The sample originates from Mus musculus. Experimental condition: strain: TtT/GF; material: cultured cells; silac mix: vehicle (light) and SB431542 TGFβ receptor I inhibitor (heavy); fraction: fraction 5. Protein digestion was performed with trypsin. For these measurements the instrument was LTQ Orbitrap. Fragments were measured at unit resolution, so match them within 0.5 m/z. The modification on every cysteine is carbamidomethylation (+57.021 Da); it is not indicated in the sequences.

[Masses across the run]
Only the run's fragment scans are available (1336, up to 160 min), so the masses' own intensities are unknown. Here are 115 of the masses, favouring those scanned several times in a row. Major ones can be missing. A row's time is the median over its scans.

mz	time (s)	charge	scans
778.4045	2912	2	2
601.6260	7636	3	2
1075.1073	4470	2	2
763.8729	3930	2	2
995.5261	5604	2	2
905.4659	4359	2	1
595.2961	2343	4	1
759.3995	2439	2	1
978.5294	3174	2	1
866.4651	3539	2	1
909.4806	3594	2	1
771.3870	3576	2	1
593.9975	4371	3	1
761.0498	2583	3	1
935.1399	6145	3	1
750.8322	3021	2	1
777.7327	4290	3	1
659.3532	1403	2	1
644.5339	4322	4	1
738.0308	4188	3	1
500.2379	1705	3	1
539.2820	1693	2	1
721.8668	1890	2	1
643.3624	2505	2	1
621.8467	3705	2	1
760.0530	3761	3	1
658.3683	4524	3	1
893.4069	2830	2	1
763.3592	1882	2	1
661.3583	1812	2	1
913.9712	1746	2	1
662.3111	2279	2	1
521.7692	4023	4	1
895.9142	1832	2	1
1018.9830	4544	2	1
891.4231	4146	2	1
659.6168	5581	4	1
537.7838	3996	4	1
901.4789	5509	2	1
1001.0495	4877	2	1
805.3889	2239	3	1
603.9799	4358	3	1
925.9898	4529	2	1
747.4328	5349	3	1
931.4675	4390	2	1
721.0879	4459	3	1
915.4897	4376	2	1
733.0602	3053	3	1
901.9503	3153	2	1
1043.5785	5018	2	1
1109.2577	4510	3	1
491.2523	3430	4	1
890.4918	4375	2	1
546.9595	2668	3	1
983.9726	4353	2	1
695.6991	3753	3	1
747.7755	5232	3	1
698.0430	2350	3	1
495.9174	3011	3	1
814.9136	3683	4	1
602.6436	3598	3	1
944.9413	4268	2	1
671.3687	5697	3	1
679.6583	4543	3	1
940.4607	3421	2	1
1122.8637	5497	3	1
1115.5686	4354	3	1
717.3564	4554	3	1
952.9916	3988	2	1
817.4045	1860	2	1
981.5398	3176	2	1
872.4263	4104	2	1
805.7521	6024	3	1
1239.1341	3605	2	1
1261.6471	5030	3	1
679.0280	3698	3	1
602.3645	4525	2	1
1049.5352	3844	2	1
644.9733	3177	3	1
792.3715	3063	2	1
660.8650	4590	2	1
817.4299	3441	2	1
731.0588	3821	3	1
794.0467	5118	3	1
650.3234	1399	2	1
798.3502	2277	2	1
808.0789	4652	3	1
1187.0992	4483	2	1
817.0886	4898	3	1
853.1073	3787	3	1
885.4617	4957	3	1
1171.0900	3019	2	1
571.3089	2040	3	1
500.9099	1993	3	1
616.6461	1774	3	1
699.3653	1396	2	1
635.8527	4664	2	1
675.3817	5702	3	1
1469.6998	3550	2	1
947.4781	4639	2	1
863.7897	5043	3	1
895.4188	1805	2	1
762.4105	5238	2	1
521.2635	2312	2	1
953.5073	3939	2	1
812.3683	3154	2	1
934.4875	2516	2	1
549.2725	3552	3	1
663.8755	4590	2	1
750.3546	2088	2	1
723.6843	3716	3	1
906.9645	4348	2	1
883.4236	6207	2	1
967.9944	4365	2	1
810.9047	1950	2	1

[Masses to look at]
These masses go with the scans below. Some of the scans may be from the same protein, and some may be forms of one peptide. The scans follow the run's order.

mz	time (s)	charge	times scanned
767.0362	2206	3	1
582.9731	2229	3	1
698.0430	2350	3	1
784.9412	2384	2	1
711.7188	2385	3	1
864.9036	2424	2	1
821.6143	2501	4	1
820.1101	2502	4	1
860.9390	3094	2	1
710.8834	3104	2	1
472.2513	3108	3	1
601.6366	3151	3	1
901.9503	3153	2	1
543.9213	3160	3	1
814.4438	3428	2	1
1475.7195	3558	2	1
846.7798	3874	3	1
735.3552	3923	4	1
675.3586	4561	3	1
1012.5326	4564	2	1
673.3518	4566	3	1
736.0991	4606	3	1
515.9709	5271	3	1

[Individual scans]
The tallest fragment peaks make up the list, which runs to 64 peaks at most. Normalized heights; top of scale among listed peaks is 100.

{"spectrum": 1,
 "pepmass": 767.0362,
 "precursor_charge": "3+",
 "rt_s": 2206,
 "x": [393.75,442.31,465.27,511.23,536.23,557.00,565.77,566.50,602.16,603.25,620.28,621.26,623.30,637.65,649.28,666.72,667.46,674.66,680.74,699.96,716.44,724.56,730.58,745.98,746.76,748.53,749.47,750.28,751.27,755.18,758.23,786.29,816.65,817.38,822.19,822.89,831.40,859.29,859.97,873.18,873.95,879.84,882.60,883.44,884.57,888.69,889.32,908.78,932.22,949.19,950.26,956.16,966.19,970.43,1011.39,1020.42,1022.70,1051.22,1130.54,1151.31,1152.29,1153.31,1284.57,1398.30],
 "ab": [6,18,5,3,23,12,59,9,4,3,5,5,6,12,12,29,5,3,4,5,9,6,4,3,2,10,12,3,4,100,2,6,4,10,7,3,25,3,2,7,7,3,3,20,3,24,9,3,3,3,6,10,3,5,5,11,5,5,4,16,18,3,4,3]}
Fragment annotation: 565.77 = y10(2+), 666.72 = y12(2+), 831.40 = y15(2+), 888.69 = y16(2+), 536.23 = y5, 883.44 = y8, 442.31 = y8(2+), 649.28 = y6, 637.65 = y17(3+), 557.00 = y10-H2O(2+), 1020.42 = y18(2+), 956.16 = y17(2+), 748.53 = b13-H2O(2+), 716.44 = y13(2+), 393.75 = y7(2+), 623.30 = y11(2+), 786.29 = y7, 621.26 = b5-NH3, 970.43 = y9, 465.27 = y4, 620.28 = b5-H2O, 1130.54 = y10, 884.57 = y8 iso1, 882.60 = b15(2+)
Top candidate: QMEK(+6)DETVSDCSPHIANIGR(+6) - secure, 99%

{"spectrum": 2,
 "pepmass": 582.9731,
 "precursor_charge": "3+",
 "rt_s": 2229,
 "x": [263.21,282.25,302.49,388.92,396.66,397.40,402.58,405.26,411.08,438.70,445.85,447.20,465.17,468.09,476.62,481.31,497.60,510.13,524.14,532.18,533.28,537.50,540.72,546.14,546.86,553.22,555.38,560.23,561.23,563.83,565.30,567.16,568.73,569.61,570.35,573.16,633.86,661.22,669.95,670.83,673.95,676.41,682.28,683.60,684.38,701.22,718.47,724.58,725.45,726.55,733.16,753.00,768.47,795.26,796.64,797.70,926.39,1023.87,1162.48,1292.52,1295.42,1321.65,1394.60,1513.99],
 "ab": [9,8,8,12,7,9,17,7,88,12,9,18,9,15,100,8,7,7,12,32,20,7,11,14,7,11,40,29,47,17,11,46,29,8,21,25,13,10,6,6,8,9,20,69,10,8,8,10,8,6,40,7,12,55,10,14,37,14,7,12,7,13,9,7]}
Fragment annotation: 476.62 = b7(2+), 411.08 = b6(2+), 683.60 = b10(2+), 795.26 = y6, 567.16 = y4, 555.38 = b4, 733.16 = b11(2+), 926.39 = y7, 532.18 = y8(2+), 682.28 = y5, 797.70 = b12(2+), 1321.65 = y10, 724.58 = b11-H2O(2+), 661.22 = y10(2+), 282.25 = y2, 1162.48 = b9-H2O
Top candidate: R(+6)K(+6)EEEHMIDWVEK(+6) - secure, 99%

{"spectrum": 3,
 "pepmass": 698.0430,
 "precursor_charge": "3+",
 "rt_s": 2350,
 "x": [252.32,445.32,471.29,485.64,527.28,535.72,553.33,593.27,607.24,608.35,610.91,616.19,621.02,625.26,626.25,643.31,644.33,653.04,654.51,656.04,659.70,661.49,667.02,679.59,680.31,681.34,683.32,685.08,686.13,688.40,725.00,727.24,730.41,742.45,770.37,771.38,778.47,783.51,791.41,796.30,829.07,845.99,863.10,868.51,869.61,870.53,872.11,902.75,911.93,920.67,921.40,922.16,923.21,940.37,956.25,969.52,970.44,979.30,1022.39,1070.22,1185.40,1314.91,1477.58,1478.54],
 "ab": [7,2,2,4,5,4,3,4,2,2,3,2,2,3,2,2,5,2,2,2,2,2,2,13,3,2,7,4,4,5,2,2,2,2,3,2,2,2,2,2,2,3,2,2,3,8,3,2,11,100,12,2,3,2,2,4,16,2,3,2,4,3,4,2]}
Fragment annotation: 920.67 = b16(2+), 970.44 = b17(2+), 911.93 = b16-H2O(2+), 870.53 = b8, 252.32 = y2, 644.33 = b6, 969.52 = b9, 1477.58 = b13, 593.27 = b11(2+), 1185.40 = b11, 535.72 = b10(2+), 1022.39 = y8, 778.47 = y6, 725.00 = y12(2+), 1478.54 = b13 iso1
Top candidate: SPSR(+6)PLPEVTDEYK(+6)NDVK(+6) - secure, 99%

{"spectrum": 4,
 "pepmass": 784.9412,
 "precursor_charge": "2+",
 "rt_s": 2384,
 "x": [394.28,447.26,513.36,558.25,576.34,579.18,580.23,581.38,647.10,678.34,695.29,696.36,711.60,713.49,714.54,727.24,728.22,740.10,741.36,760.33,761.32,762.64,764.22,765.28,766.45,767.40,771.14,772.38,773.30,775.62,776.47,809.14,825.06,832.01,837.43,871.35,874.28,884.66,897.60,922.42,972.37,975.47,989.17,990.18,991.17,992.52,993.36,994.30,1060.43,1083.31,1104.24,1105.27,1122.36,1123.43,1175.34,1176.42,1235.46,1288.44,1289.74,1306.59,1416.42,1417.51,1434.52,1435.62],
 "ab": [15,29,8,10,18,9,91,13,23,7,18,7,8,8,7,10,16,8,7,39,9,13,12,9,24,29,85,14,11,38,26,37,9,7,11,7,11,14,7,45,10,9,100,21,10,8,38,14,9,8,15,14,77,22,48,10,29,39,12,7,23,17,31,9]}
Fragment annotation: 989.17 = b10, 580.23 = y5, 1122.36 = y10, 1175.34 = b12, 922.42 = y8, 760.33 = b8, 1288.44 = b13, 775.62 = precursor-H2O(2+), 993.36 = y9, 809.14 = y7, 1434.52 = y14, 1235.46 = y11, 447.26 = b5, 1416.42 = b14, 647.10 = b7, 1123.43 = y10 iso1, 990.18 = b10 iso1, 576.34 = b6, 695.29 = y6, 1417.51 = b14 iso1, 394.28 = y3, 994.30 = y9 iso1, 581.38 = y5 iso1, 874.28 = b9, 558.25 = b6-H2O, 1176.42 = b12 iso1, 972.37 = b10-NH3, 1435.62 = y14 iso1, 761.32 = b8 iso1, 678.34 = y6-NH3, 1306.59 = y12, 696.36 = y6 iso1
Top candidate: K(+6)GAAIEALNDGELQK(+6) - secure, 99%

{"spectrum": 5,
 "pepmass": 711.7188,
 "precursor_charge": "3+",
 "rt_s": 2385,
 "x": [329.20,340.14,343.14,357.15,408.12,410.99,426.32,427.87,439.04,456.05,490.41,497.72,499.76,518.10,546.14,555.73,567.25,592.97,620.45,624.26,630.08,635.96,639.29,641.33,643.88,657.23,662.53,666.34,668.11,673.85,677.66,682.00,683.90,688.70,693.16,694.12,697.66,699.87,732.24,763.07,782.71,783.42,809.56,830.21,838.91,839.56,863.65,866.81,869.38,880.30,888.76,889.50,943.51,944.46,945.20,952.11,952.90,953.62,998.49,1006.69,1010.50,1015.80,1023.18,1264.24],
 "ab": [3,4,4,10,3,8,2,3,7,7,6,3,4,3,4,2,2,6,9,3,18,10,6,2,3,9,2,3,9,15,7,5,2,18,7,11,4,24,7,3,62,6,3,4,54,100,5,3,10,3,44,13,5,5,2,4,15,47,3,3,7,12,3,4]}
Fragment annotation: 839.56 = y15(2+), 782.71 = y14(2+), 953.62 = y17(2+), 888.76 = y16(2+), 688.70 = y12(2+), 630.08 = y17-H2O(3+), 635.96 = y17(3+), 869.38 = y7, 357.15 = b3, 657.23 = y5, 668.11 = y18-H2O(3+), 620.45 = y11(2+), 456.05 = b4, 732.24 = y13(2+), 1010.50 = y18(2+), 639.29 = y5-H2O, 998.49 = y8, 408.12 = y3
Top candidate: LNEVITSHGAIEPDK(+6)DNIR(+6) - secure, 99%

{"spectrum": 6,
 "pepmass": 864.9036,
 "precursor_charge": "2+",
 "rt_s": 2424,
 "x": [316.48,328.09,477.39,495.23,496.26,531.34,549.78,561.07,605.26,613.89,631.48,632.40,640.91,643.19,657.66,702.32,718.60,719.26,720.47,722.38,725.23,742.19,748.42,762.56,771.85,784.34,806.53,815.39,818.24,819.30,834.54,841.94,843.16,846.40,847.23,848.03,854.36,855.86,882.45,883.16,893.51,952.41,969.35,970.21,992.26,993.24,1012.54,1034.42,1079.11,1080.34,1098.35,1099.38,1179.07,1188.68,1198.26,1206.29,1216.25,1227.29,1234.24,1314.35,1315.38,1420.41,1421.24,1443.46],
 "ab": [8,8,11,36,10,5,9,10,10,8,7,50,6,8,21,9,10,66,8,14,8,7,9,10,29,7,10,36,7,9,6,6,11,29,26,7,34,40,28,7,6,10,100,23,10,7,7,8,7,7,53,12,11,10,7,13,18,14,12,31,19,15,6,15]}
Fragment annotation: 969.35 = y7, 719.26 = y5, 1098.35 = y8, 632.40 = y4, 855.86 = precursor-H2O(2+), 815.39 = y13(2+), 495.23 = y3, 1314.35 = y10, 771.85 = y12(2+), 882.45 = y6, 970.21 = y7 iso1, 657.66 = y10(2+), 1315.38 = y10 iso1, 1216.25 = b11-H2O, 1443.46 = y11, 1420.41 = b12, 722.38 = y11(2+), 1227.29 = y9, 1099.38 = y8 iso1, 1234.24 = b11, 496.26 = y3 iso1, 605.26 = y9-H2O(2+), 992.26 = b9-H2O, 549.78 = y8(2+), 993.24 = b9-H2O iso1, 742.19 = b7-H2O, 1421.24 = b12 iso1
Top candidate: VSVESEESYSHWQR(+6) - secure, 99%

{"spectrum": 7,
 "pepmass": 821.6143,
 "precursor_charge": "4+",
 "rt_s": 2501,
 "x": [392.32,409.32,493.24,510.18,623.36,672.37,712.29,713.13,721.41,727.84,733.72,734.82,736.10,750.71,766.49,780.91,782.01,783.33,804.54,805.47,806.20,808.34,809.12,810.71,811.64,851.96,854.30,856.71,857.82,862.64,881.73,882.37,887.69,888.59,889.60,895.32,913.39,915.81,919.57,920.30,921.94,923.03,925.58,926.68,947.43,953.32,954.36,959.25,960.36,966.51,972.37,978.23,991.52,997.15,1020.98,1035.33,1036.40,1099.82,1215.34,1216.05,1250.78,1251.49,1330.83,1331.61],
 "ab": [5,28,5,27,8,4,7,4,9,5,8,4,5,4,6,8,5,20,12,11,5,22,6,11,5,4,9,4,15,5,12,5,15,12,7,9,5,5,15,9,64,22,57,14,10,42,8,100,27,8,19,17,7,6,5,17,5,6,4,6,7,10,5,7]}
Fragment annotation: 959.25 = b26(3+), 921.94 = b16(2+), 925.58 = y9, 953.32 = b26-H2O(3+), 409.32 = y4, 510.18 = y5, 783.33 = y7, 1035.33 = b29(3+) or y19(2+), 978.23 = b27(3+), 857.82 = b15(2+), 926.68 = y9 iso1, 1251.49 = b23(2+), 854.30 = y8, 721.41 = y14(2+), 623.36 = y6, 766.49 = y7-NH3, 1020.98 = b18(2+), 493.24 = y5-NH3, 672.37 = b12(2+)
Top candidate: AADAHVDAHYYEQNEQPTGTCAACITGGNR(+6) - secure, 99%

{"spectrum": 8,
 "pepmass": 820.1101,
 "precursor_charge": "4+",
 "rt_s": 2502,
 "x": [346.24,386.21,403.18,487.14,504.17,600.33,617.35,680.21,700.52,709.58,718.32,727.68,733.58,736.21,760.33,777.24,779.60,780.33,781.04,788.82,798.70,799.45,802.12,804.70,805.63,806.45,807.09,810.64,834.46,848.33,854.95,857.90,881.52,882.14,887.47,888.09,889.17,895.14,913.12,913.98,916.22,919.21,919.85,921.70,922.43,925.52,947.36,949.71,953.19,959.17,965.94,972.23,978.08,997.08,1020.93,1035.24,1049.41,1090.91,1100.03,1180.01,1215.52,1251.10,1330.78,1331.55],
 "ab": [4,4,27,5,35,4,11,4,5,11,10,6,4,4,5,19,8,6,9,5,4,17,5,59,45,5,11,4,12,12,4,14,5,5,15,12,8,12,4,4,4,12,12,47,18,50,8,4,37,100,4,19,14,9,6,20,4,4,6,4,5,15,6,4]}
Compared with scan 7, this peptide measures about 6.02 Da lighter. Shared peaks include that scan's b15(2+), b16(2+), b18(2+), b23(2+) and b26(3+). Moved by the same mass: scan 7's y4 to 403.18, y5 to 504.17, y6 to 617.35, y7 to 777.24, y8 to 848.33.
Fragment annotation: 959.17 = b26(3+), 925.52 = b25(3+), 921.70 = b16(2+), 504.17 = y5, 403.18 = y4, 1035.24 = b29(3+), 777.24 = y7, 1251.10 = b23(2+), 857.90 = b15(2+), 888.09 = b9 or b24(3+), 834.46 = b23(3+), 848.33 = y8, 919.21 = y9, 617.35 = y6, 718.32 = y14(2+), 997.08 = b28(3+), 1100.03 = b20(2+), 1020.93 = b18(2+), 760.33 = y7-NH3, 1215.52 = b22(2+), 487.14 = y5-NH3, 1049.41 = b19(2+), 736.21 = b13(2+), 1180.01 = b21(2+), 680.21 = b7, 346.24 = y3, 600.33 = y6-NH3
Top candidate: AADAHVDAHYYEQNEQPTGTCAACITGGNR - secure, 99%

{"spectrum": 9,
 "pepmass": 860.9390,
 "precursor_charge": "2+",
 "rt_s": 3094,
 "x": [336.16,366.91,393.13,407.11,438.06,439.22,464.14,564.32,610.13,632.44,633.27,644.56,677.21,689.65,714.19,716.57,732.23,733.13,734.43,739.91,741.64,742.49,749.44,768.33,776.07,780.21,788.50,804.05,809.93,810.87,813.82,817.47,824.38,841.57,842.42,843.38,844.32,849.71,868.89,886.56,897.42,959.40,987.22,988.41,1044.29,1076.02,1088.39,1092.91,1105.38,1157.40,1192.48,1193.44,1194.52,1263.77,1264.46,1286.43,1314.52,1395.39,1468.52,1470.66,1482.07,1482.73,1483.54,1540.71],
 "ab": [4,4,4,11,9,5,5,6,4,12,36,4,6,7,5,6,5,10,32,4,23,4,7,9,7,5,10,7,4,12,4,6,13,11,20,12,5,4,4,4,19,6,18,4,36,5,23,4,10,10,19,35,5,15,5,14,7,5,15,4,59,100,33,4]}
Fragment annotation: 1482.73 = y12, 633.27 = y5, 1044.29 = y8, 1483.54 = y12 iso1, 734.43 = y6, 1088.39 = b9, 741.64 = y12(2+), 897.42 = y7, 987.22 = b8, 1286.43 = y10, 824.38 = b7, 810.87 = y13(2+), 407.11 = y3, 1157.40 = y9, 1314.52 = b11, 677.21 = b6, 959.40 = a8, 564.32 = b5, 1540.71 = b13, 988.41 = b8 iso1, 336.16 = b3
Top candidate: THPVEIFYTPEPER(+6) - secure, 99%

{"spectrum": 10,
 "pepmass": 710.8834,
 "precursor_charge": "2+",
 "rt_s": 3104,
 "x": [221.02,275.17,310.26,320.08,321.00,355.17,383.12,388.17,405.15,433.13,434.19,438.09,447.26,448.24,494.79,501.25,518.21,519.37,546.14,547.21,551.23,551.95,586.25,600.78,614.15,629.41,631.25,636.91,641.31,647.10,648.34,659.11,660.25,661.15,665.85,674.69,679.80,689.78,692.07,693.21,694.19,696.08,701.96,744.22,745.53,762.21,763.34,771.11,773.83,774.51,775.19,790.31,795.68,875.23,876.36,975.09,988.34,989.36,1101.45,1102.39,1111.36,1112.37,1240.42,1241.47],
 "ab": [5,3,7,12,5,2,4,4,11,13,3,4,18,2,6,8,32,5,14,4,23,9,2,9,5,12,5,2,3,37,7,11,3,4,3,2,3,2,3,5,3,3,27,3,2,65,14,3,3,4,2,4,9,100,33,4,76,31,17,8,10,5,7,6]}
Fragment annotation: 875.23 = y7, 988.34 = y8, 762.21 = y6, 647.10 = y5, 876.36 = y7 iso1, 518.21 = y4, 989.36 = y8 iso1, 701.96 = precursor-H2O(2+), 551.23 = y9(2+), 447.26 = y3, 1101.45 = y9, 546.14 = b5, 763.34 = y6 iso1, 433.13 = b4, 320.08 = b3, 629.41 = y11(2+), 405.15 = a4, 659.11 = b6, 1111.36 = b10, 600.78 = y10(2+), 1102.39 = y9 iso1, 1240.42 = b11, 1241.47 = b11 iso1, 494.79 = y8(2+), 631.25 = a6, 1112.37 = b10 iso1, 519.37 = y4 iso1, 221.02 = b2, 438.09 = y7(2+), 547.21 = b5 iso1, 434.19 = b4 iso1, 641.31 = b6-H2O, 744.22 = y6-H2O, 660.25 = b6 iso1, 448.24 = y3 iso1
Top candidate: YGVIILDEAHER(+6) - secure, 99%

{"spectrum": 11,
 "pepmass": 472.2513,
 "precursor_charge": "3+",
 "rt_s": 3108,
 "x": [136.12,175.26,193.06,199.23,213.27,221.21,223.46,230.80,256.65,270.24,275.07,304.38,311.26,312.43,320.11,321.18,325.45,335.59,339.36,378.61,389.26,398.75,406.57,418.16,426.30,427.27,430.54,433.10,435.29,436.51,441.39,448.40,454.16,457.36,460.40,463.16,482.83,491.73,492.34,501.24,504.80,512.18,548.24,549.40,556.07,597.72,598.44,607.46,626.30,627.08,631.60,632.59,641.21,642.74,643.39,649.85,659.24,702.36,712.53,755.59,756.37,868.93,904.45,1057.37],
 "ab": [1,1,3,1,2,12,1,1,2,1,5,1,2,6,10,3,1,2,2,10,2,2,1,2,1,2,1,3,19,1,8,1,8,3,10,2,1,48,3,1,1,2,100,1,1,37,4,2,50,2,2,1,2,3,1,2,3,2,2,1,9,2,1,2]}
Relative to scan 10, the neutral mass is about 6.02 Da lighter. The peaks in common include that scan's b3, b4 and b6. Moved by the same mass, divided by the ion's charge: scan 10's y3 to 441.39, y4 to 512.18, y6 to 756.37, y7(2+) to 435.29, y8(2+) to 491.73.
Fragment annotation: 548.24 = y9(2+), 626.30 = y11(2+), 491.73 = y8(2+), 597.72 = y10(2+), 435.29 = y7(2+), 221.21 = b2 or y3(2+), 378.61 = y6(2+), 320.11 = b3, 756.37 = y6, 441.39 = y3, 433.10 = b4, 659.24 = b6, 193.06 = a2, 512.18 = y4
Top candidate: YGVIILDEAHER - secure, 99%

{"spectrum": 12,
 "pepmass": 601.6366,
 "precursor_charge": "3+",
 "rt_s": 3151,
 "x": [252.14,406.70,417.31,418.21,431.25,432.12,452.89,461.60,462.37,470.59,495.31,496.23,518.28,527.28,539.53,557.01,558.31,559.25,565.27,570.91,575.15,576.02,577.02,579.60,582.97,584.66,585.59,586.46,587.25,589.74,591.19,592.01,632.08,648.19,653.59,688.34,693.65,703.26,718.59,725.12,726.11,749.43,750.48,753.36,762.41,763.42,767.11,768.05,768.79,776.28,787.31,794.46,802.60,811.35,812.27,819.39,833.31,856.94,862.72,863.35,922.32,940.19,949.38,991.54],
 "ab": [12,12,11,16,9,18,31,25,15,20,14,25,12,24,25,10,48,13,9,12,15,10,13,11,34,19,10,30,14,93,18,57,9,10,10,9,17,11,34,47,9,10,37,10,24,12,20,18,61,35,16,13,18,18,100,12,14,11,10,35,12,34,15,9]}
Fragment annotation: 812.27 = y7, 725.12 = y6, 750.48 = b6, 863.35 = b7, 776.28 = b13(2+), 940.19 = y8, 718.59 = b12(2+), 496.23 = y4 or b8(2+), 527.28 = y9(2+), 470.59 = y8(2+), 432.12 = b7(2+), 693.65 = y11(2+), 406.70 = y7(2+), 252.14 = y2, 417.31 = b4, 991.54 = b8, 726.11 = y6 iso1
Top candidate: K(+6)NPAWFLQSDNEDAR(+6) - secure, 99%

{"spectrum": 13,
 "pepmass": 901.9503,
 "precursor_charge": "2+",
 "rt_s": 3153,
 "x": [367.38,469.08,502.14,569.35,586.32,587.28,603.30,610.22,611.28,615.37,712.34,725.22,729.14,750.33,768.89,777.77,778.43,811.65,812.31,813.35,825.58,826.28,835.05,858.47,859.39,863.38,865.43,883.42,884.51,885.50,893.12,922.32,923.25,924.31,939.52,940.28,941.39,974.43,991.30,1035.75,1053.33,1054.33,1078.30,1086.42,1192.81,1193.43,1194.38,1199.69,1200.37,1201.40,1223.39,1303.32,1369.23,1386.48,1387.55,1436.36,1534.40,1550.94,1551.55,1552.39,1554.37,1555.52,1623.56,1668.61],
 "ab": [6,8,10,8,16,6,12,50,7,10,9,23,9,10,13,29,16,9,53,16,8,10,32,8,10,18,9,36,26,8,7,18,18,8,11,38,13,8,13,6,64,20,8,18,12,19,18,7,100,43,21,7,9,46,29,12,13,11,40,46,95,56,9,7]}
The same neutral mass as scan 12, at another charge and at about the same time. The peaks in common include that scan's b6, b7, b8, y6, y7 and y8.
Fragment annotation: 1200.37 = y10, 1053.33 = y9, 812.31 = y7, 610.22 = y5, 1386.48 = y11, 1552.39 = b13 iso1, 1201.40 = y10 iso1, 1551.55 = b13, 940.28 = y8, 835.05 = y14(2+), 777.77 = y13(2+), 1387.55 = y11 iso1, 725.22 = y6, 1054.33 = y9 iso1, 1193.43 = b10, 923.25 = y8-NH3, 863.38 = b7, 922.32 = y8-H2O, 813.35 = y7 iso1, 768.89 = y13-H2O(2+), 941.39 = y8 iso1, 991.30 = b8, 603.30 = b5, 750.33 = b6, 729.14 = y12(2+), 1078.30 = b9, 924.31 = y8-NH3 iso1, 974.43 = b8-NH3, 611.28 = y5 iso1, 1668.61 = y14
Top candidate: K(+6)NPAWFLQSDNEDAR(+6) - secure, 99%

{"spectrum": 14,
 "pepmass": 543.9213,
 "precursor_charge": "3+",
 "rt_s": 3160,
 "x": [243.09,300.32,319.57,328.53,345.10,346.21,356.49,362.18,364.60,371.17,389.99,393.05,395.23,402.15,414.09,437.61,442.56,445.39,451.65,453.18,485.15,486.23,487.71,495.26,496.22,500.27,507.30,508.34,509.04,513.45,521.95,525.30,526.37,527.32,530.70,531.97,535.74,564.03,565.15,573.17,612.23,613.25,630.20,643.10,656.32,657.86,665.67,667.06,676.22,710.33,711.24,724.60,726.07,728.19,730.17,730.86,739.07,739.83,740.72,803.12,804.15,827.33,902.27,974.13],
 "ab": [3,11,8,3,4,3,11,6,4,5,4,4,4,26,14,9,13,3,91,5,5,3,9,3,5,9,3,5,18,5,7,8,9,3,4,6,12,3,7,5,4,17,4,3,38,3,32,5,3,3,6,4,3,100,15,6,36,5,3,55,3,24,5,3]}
Fragment annotation: 728.19 = y7, 451.65 = b8(2+), 803.12 = b7, 656.32 = b6, 739.07 = b14(2+), 665.67 = b13(2+), 402.15 = b7(2+), 827.33 = y8, 509.04 = b9(2+), 613.25 = y6, 730.17 = b14-H2O(2+), 414.09 = y8(2+), 442.56 = b8-H2O(2+), 535.74 = b10-H2O(2+), 300.32 = y2, 487.71 = y9(2+), 500.27 = b9-H2O(2+), 573.17 = b11(2+), 496.22 = b5, 485.15 = y4, 371.17 = y3, 902.27 = b8, 630.20 = b12(2+), 364.60 = y7(2+), 395.23 = b4, 804.15 = b7 iso1
Top candidate: HDAATCFVDAGNAFK(+6) - secure, 99%

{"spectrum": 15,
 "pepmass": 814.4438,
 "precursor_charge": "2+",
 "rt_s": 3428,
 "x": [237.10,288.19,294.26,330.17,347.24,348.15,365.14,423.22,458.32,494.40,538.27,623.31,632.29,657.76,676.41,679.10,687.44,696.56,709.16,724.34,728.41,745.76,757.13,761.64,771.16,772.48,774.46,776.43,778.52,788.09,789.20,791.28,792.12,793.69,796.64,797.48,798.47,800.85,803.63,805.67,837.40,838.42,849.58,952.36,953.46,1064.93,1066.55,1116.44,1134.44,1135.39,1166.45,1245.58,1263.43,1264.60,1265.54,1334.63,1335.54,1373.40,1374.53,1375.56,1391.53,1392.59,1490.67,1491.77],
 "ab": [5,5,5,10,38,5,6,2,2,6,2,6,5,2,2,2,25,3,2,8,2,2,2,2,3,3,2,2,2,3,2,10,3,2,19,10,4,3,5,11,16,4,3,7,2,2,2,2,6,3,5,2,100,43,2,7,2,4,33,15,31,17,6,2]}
Fragment annotation: 1263.43 = y11, 1264.60 = y11 iso1, 347.24 = b3-H2O, 1391.53 = y12, 687.44 = y12-H2O(2+), 1392.59 = y12 iso1, 837.40 = y7, 805.67 = precursor-H2O(2+), 791.28 = b7, 724.34 = y6, 952.36 = y8, 1334.63 = b12, 1134.44 = b10, 365.14 = b3, 623.31 = y5, 1490.67 = y13, 294.26 = y2, 237.10 = b2, 1166.45 = y10, 632.29 = y11(2+), 838.42 = y7 iso1, 792.12 = b7 iso1, 1135.39 = b10 iso1, 696.56 = y12(2+), 676.41 = b6, 1335.54 = b12 iso1, 774.46 = b7-NH3, 1491.77 = y13 iso1, 423.22 = y3, 953.46 = y8 iso1, 1245.58 = y11-H2O
Top candidate: HVQPTLDLTEAELR(+6) - secure, 99%

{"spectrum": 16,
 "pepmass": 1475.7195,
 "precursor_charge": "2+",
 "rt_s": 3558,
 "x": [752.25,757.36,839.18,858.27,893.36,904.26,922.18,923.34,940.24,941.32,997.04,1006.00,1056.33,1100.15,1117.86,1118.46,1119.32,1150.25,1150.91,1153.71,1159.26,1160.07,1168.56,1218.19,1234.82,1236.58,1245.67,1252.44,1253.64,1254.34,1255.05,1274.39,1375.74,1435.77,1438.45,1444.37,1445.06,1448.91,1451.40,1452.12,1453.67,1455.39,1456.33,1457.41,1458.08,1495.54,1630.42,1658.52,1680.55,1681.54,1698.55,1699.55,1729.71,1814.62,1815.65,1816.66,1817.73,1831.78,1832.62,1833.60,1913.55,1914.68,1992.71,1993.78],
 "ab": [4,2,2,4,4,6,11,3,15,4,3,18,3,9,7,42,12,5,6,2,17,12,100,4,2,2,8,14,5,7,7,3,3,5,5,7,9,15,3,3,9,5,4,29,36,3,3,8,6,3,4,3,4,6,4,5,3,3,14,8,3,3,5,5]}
Fragment annotation: 1168.56 = y21(2+), 1118.46 = y9, 1006.00 = y18(2+), 940.24 = b9, 1252.44 = y10, 1832.62 = b18, 1119.32 = y9 iso1, 922.18 = b9-H2O, 1100.15 = y20(2+), 1658.52 = y14, 1833.60 = b18 iso1, 1814.62 = b18-H2O, 1680.55 = b17-H2O, 1992.71 = y18-H2O, 1816.66 = y16, 1455.39 = b14, 1698.55 = b17, 752.25 = b7, 941.32 = b9 iso1, 858.27 = y7, 1729.71 = y15, 1456.33 = b14 iso1, 1681.54 = b17-H2O iso1, 1375.74 = y25(2+), 923.34 = b9-H2O iso1, 1056.33 = y19(2+), 1495.54 = y13, 1274.39 = b13-H2O, 1817.73 = y16 iso1, 1699.55 = b17 iso1, 839.18 = b8, 757.36 = y6
Top candidate: LSLEGDHSTPPSAYGSVK(+6)PYTNFDAER(+6) - secure, 99%

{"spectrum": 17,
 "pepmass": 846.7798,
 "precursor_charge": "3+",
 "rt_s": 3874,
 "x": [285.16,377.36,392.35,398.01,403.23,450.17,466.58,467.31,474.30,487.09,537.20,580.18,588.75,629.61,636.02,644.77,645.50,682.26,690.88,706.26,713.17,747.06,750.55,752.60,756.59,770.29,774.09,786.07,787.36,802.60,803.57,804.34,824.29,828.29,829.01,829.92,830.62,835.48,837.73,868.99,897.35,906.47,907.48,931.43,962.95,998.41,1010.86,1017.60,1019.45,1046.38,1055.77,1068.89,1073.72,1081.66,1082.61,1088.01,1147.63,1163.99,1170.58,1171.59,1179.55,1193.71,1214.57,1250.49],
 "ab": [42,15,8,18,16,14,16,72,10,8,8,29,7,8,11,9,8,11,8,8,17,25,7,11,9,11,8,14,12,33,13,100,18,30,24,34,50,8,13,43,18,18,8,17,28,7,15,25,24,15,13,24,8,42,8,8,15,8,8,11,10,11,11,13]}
Fragment annotation: 804.34 = b16(2+), 868.99 = b17(2+), 285.16 = b5(2+), 1081.66 = b21(2+), 802.60 = y7, 1017.60 = b20(2+), 747.06 = b15(2+), 931.43 = y8, 1046.38 = y9, 377.36 = y3, 1250.49 = y11, 803.57 = y7 iso1, 682.26 = y12(2+), 1193.71 = y10, 636.02 = b13-H2O(2+), 1179.55 = b23(2+), 644.77 = b13(2+), 1170.58 = b23-H2O(2+), 1073.72 = y21-H2O(2+), 1163.99 = y22(2+)
Top candidate: VLR(+6)PPGGGSNFSLGFDEPAEQPVR(+6) - secure, 99%

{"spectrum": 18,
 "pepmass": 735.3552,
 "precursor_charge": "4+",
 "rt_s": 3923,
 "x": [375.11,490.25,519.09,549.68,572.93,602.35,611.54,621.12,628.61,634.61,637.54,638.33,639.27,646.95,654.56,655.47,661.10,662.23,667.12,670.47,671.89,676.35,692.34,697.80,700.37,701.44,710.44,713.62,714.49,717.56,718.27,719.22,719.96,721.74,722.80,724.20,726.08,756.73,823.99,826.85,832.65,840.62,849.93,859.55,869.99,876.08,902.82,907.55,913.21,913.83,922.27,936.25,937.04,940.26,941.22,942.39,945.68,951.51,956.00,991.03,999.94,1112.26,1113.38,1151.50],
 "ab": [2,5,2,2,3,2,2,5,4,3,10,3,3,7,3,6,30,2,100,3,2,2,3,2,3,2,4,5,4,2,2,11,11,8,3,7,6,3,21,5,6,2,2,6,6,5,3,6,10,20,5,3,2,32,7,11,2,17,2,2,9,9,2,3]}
Fragment annotation: 667.12 = y18(3+), 940.26 = b9, 661.10 = y18-H2O(3+), 823.99 = y14(2+), 913.83 = b18(2+), 951.51 = y17(2+), 719.22 = b14-H2O(2+), 942.39 = y17-H2O(2+) or y26(3+), 999.94 = y18(2+), 1112.26 = y9, 941.22 = b9 iso1, 646.95 = b13(2+), 859.55 = y15(2+), 490.25 = y4, 1151.50 = b22(2+), 902.82 = y16(2+), 1113.38 = y9 iso1
Top candidate: LSLEGDHSTPPSAYGSVKPYTNFDAER - secure, 99%

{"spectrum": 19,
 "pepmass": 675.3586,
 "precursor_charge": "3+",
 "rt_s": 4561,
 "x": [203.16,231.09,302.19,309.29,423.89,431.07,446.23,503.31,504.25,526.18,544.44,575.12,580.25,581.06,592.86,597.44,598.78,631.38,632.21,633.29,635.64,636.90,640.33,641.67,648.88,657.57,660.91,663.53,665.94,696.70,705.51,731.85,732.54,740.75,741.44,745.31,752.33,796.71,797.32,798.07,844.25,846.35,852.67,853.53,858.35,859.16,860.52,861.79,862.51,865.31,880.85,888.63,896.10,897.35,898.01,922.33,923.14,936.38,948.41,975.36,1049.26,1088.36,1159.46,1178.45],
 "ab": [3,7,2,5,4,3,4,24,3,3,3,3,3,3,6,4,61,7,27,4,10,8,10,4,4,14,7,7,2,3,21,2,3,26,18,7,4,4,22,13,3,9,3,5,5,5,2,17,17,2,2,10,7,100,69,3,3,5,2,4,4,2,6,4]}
Fragment annotation: 897.35 = y16(2+), 598.78 = y16(3+), 632.21 = y5, 740.75 = y13(2+), 503.31 = y4, 797.32 = y14(2+), 705.51 = y12(2+), 861.79 = y15(2+), 888.63 = y16-H2O(2+), 640.33 = b12(2+), 846.35 = y7, 636.90 = y11(2+), 231.09 = b2, 745.31 = y6, 1159.46 = y10, 858.35 = b16(2+), 936.38 = b9, 633.29 = y5 iso1, 446.23 = y3, 975.36 = y8, 1178.45 = b11, 431.07 = b4, 922.33 = b17(2+), 580.25 = y10(2+), 504.25 = y4 iso1, 526.18 = b5-H2O, 865.31 = b8, 302.19 = b3
Top candidate: TEAEIAHIALETLEGHQR(+6) - secure, 99%

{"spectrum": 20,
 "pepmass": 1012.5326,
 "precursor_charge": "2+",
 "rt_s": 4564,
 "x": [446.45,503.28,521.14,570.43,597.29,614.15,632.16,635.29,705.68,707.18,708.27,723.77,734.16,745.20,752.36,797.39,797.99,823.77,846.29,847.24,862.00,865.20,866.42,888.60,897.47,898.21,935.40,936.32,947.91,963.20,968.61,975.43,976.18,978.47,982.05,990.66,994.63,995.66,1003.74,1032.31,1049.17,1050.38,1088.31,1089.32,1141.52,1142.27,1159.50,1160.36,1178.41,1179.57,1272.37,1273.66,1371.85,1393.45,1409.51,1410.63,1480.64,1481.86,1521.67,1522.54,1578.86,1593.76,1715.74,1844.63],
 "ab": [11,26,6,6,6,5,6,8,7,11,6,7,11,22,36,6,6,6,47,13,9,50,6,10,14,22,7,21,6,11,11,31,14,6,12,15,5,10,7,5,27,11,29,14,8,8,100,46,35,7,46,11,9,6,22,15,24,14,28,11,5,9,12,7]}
The same neutral mass as scan 19, in a different charge state and at about the same time. Recurring here: scan 19's y5, y6, y7, y8, y10, y14(2+), y15(2+) and y16(2+).
Fragment annotation: 1159.50 = y10, 865.20 = b8, 846.29 = y7, 1272.37 = y11, 1160.36 = y10 iso1, 752.36 = b7, 1178.41 = b11, 975.43 = y8, 1088.31 = y9, 1521.67 = b14, 1049.17 = b10, 503.28 = y4, 1480.64 = y13, 1409.51 = y12, 745.20 = y6, 936.32 = b9, 1410.63 = y12 iso1, 897.47 = y16(2+), 1089.32 = y9 iso1, 1715.74 = b16, 734.16 = b7-H2O, 1522.54 = b14 iso1, 888.60 = y16-H2O(2+), 1593.76 = y14, 862.00 = y15(2+), 1141.52 = y10-H2O, 1179.57 = b11 iso1, 797.39 = y14(2+), 597.29 = b6-H2O, 632.16 = y5, 1578.86 = b15, 614.15 = y5-H2O
Top candidate: TEAEIAHIALETLEGHQR(+6) - secure, 99%

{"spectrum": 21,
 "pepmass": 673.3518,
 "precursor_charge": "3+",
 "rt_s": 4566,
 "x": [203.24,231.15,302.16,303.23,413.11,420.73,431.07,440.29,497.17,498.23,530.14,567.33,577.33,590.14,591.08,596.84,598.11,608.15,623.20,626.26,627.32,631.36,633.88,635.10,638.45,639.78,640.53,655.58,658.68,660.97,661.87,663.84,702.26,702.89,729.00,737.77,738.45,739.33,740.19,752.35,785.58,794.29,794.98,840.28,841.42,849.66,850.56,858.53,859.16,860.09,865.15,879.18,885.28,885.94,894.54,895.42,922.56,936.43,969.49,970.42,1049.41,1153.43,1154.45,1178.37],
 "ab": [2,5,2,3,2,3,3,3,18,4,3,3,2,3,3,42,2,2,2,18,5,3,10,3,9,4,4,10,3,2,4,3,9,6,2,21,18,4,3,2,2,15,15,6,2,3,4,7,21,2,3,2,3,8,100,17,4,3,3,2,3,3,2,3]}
Compared with scan 20, the neutral mass is about 6.02 Da lighter. The peaks in common include scan 20's b7, b9 and b10. Moved by the same mass, divided by the ion's charge: that scan's y4 to 497.17, y5 to 626.26, y8 to 969.49, y14(2+) to 794.29, y15(2+) to 859.16.
Fragment annotation: 894.54 = y16(2+), 596.84 = y16(3+), 859.16 = y15(2+), 737.77 = y13(2+), 497.17 = y4, 626.26 = y5, 794.29 = y14(2+), 633.88 = y11(2+), 702.26 = y12(2+), 858.53 = b16(2+), 231.15 = b2, 627.32 = y5 iso1, 640.53 = b12(2+), 922.56 = b17(2+), 498.23 = y4 iso1, 936.43 = b9, 431.07 = b4, 969.49 = y8, 440.29 = y3, 303.23 = y2, 1049.41 = b10, 420.73 = y7(2+), 302.16 = b3, 577.33 = y10(2+), 752.35 = b7, 970.42 = y8 iso1
Top candidate: TEAEIAHIALETLEGHQR - secure, 99%

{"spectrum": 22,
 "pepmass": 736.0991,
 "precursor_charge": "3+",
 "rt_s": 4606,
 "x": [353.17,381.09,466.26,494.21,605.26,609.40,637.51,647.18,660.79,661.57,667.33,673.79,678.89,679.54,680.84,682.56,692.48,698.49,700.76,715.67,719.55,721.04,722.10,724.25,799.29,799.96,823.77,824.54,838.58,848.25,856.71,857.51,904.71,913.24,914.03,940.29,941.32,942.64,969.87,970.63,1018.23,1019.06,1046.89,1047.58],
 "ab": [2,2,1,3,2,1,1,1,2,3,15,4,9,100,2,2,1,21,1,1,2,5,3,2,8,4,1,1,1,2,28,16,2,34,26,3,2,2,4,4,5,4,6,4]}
Fragment annotation: 679.54 = y18(3+), 913.24 = y16(2+), 856.71 = y15(2+), 698.49 = y19(3+), 799.29 = y14(2+), 494.21 = b5, 605.26 = y5
Top candidate: IGPILDNSTLQSEVK(+6)PILEK(+6) - probable, 90%

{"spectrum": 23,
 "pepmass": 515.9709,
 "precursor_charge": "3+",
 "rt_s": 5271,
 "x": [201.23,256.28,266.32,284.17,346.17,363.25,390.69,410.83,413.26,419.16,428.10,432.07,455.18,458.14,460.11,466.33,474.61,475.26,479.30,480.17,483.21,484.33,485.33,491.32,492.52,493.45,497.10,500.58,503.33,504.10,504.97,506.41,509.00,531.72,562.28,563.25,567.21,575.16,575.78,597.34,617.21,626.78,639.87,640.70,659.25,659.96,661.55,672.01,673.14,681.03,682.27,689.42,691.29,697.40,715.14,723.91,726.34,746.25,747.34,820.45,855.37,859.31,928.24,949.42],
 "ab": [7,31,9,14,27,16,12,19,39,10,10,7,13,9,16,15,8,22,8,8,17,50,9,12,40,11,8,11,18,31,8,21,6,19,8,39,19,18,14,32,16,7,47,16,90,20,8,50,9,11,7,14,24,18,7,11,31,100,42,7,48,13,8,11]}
Fragment annotation: 484.33 = y4, 855.37 = y7, 492.52 = y8(2+), 563.25 = b5, 413.26 = y3, 597.34 = y5, 726.34 = y6, 346.17 = b6(2+) or b3-NH3, 691.29 = b6, 475.26 = b8(2+), 531.72 = b9(2+), 567.21 = b10(2+), 410.83 = b7(2+), 697.40 = b12(2+) or y12-H2O(2+), 483.21 = y8-H2O(2+), 949.42 = b8, 428.10 = y7(2+), 419.16 = y7-H2O(2+), 485.33 = y4 iso1, 432.07 = b4-H2O, 820.45 = b7
Top candidate: K(+6)VESLQEEIAFLK(+6) - secure, 99%

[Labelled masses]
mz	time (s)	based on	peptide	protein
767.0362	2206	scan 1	QMEK(+6)DETVSDCSPHIANIGR(+6)	Capzb
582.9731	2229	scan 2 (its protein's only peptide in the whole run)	R(+6)K(+6)EEEHMIDWVEK(+6)	Atp5pb (rests on one peptide)
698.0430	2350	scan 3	SPSR(+6)PLPEVTDEYK(+6)NDVK(+6)	Ssb
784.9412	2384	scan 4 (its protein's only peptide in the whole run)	K(+6)GAAIEALNDGELQK(+6)	St13 (rests on one peptide)
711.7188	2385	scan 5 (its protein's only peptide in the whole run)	LNEVITSHGAIEPDK(+6)DNIR(+6)	Nmt2 (rests on one peptide)
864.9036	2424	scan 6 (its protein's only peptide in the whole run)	VSVESEESYSHWQR(+6)	Suox (rests on one peptide)
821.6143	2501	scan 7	AADAHVDAHYYEQNEQPTGTCAACITGGNR(+6)	Adk
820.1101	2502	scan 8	AADAHVDAHYYEQNEQPTGTCAACITGGNR	Adk
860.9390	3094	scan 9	THPVEIFYTPEPER(+6)	Dhx15
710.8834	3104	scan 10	YGVIILDEAHER(+6)	Dhx15
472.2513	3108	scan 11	YGVIILDEAHER	Dhx15
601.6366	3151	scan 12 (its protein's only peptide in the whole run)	K(+6)NPAWFLQSDNEDAR(+6)	Prl2c2 (or a close relative) (rests on one peptide)
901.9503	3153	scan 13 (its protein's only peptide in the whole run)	K(+6)NPAWFLQSDNEDAR(+6)	Prl2c2 (or a close relative) (rests on one peptide)
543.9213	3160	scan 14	HDAATCFVDAGNAFK(+6)	Napa
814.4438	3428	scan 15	HVQPTLDLTEAELR(+6)	Cspg4
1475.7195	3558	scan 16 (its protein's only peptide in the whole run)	LSLEGDHSTPPSAYGSVK(+6)PYTNFDAER(+6)	Anxa2 (rests on one peptide)
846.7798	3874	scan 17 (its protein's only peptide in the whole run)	VLR(+6)PPGGGSNFSLGFDEPAEQPVR(+6)	Jpt1 (rests on one peptide)
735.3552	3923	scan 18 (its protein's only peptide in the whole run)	LSLEGDHSTPPSAYGSVKPYTNFDAER	Anxa2 (rests on one peptide)
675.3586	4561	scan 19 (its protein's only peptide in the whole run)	TEAEIAHIALETLEGHQR(+6)	Flot1 (rests on one peptide)
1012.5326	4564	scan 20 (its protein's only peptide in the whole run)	TEAEIAHIALETLEGHQR(+6)	Flot1 (rests on one peptide)
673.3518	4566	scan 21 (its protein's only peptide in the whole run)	TEAEIAHIALETLEGHQR	Flot1 (rests on one peptide)
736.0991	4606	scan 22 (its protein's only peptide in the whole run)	IGPILDNSTLQSEVK(+6)PILEK(+6)	Ppp2r1a (rests on one peptide)
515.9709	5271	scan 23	K(+6)VESLQEEIAFLK(+6)	Vim

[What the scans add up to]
- Scans 9, 10 and 11: 2 peptides of ATP-dependent RNA helicase DHX15 (Dhx15, O35286). These scans cover residues 254-265 and 316-329 of its 795 residues.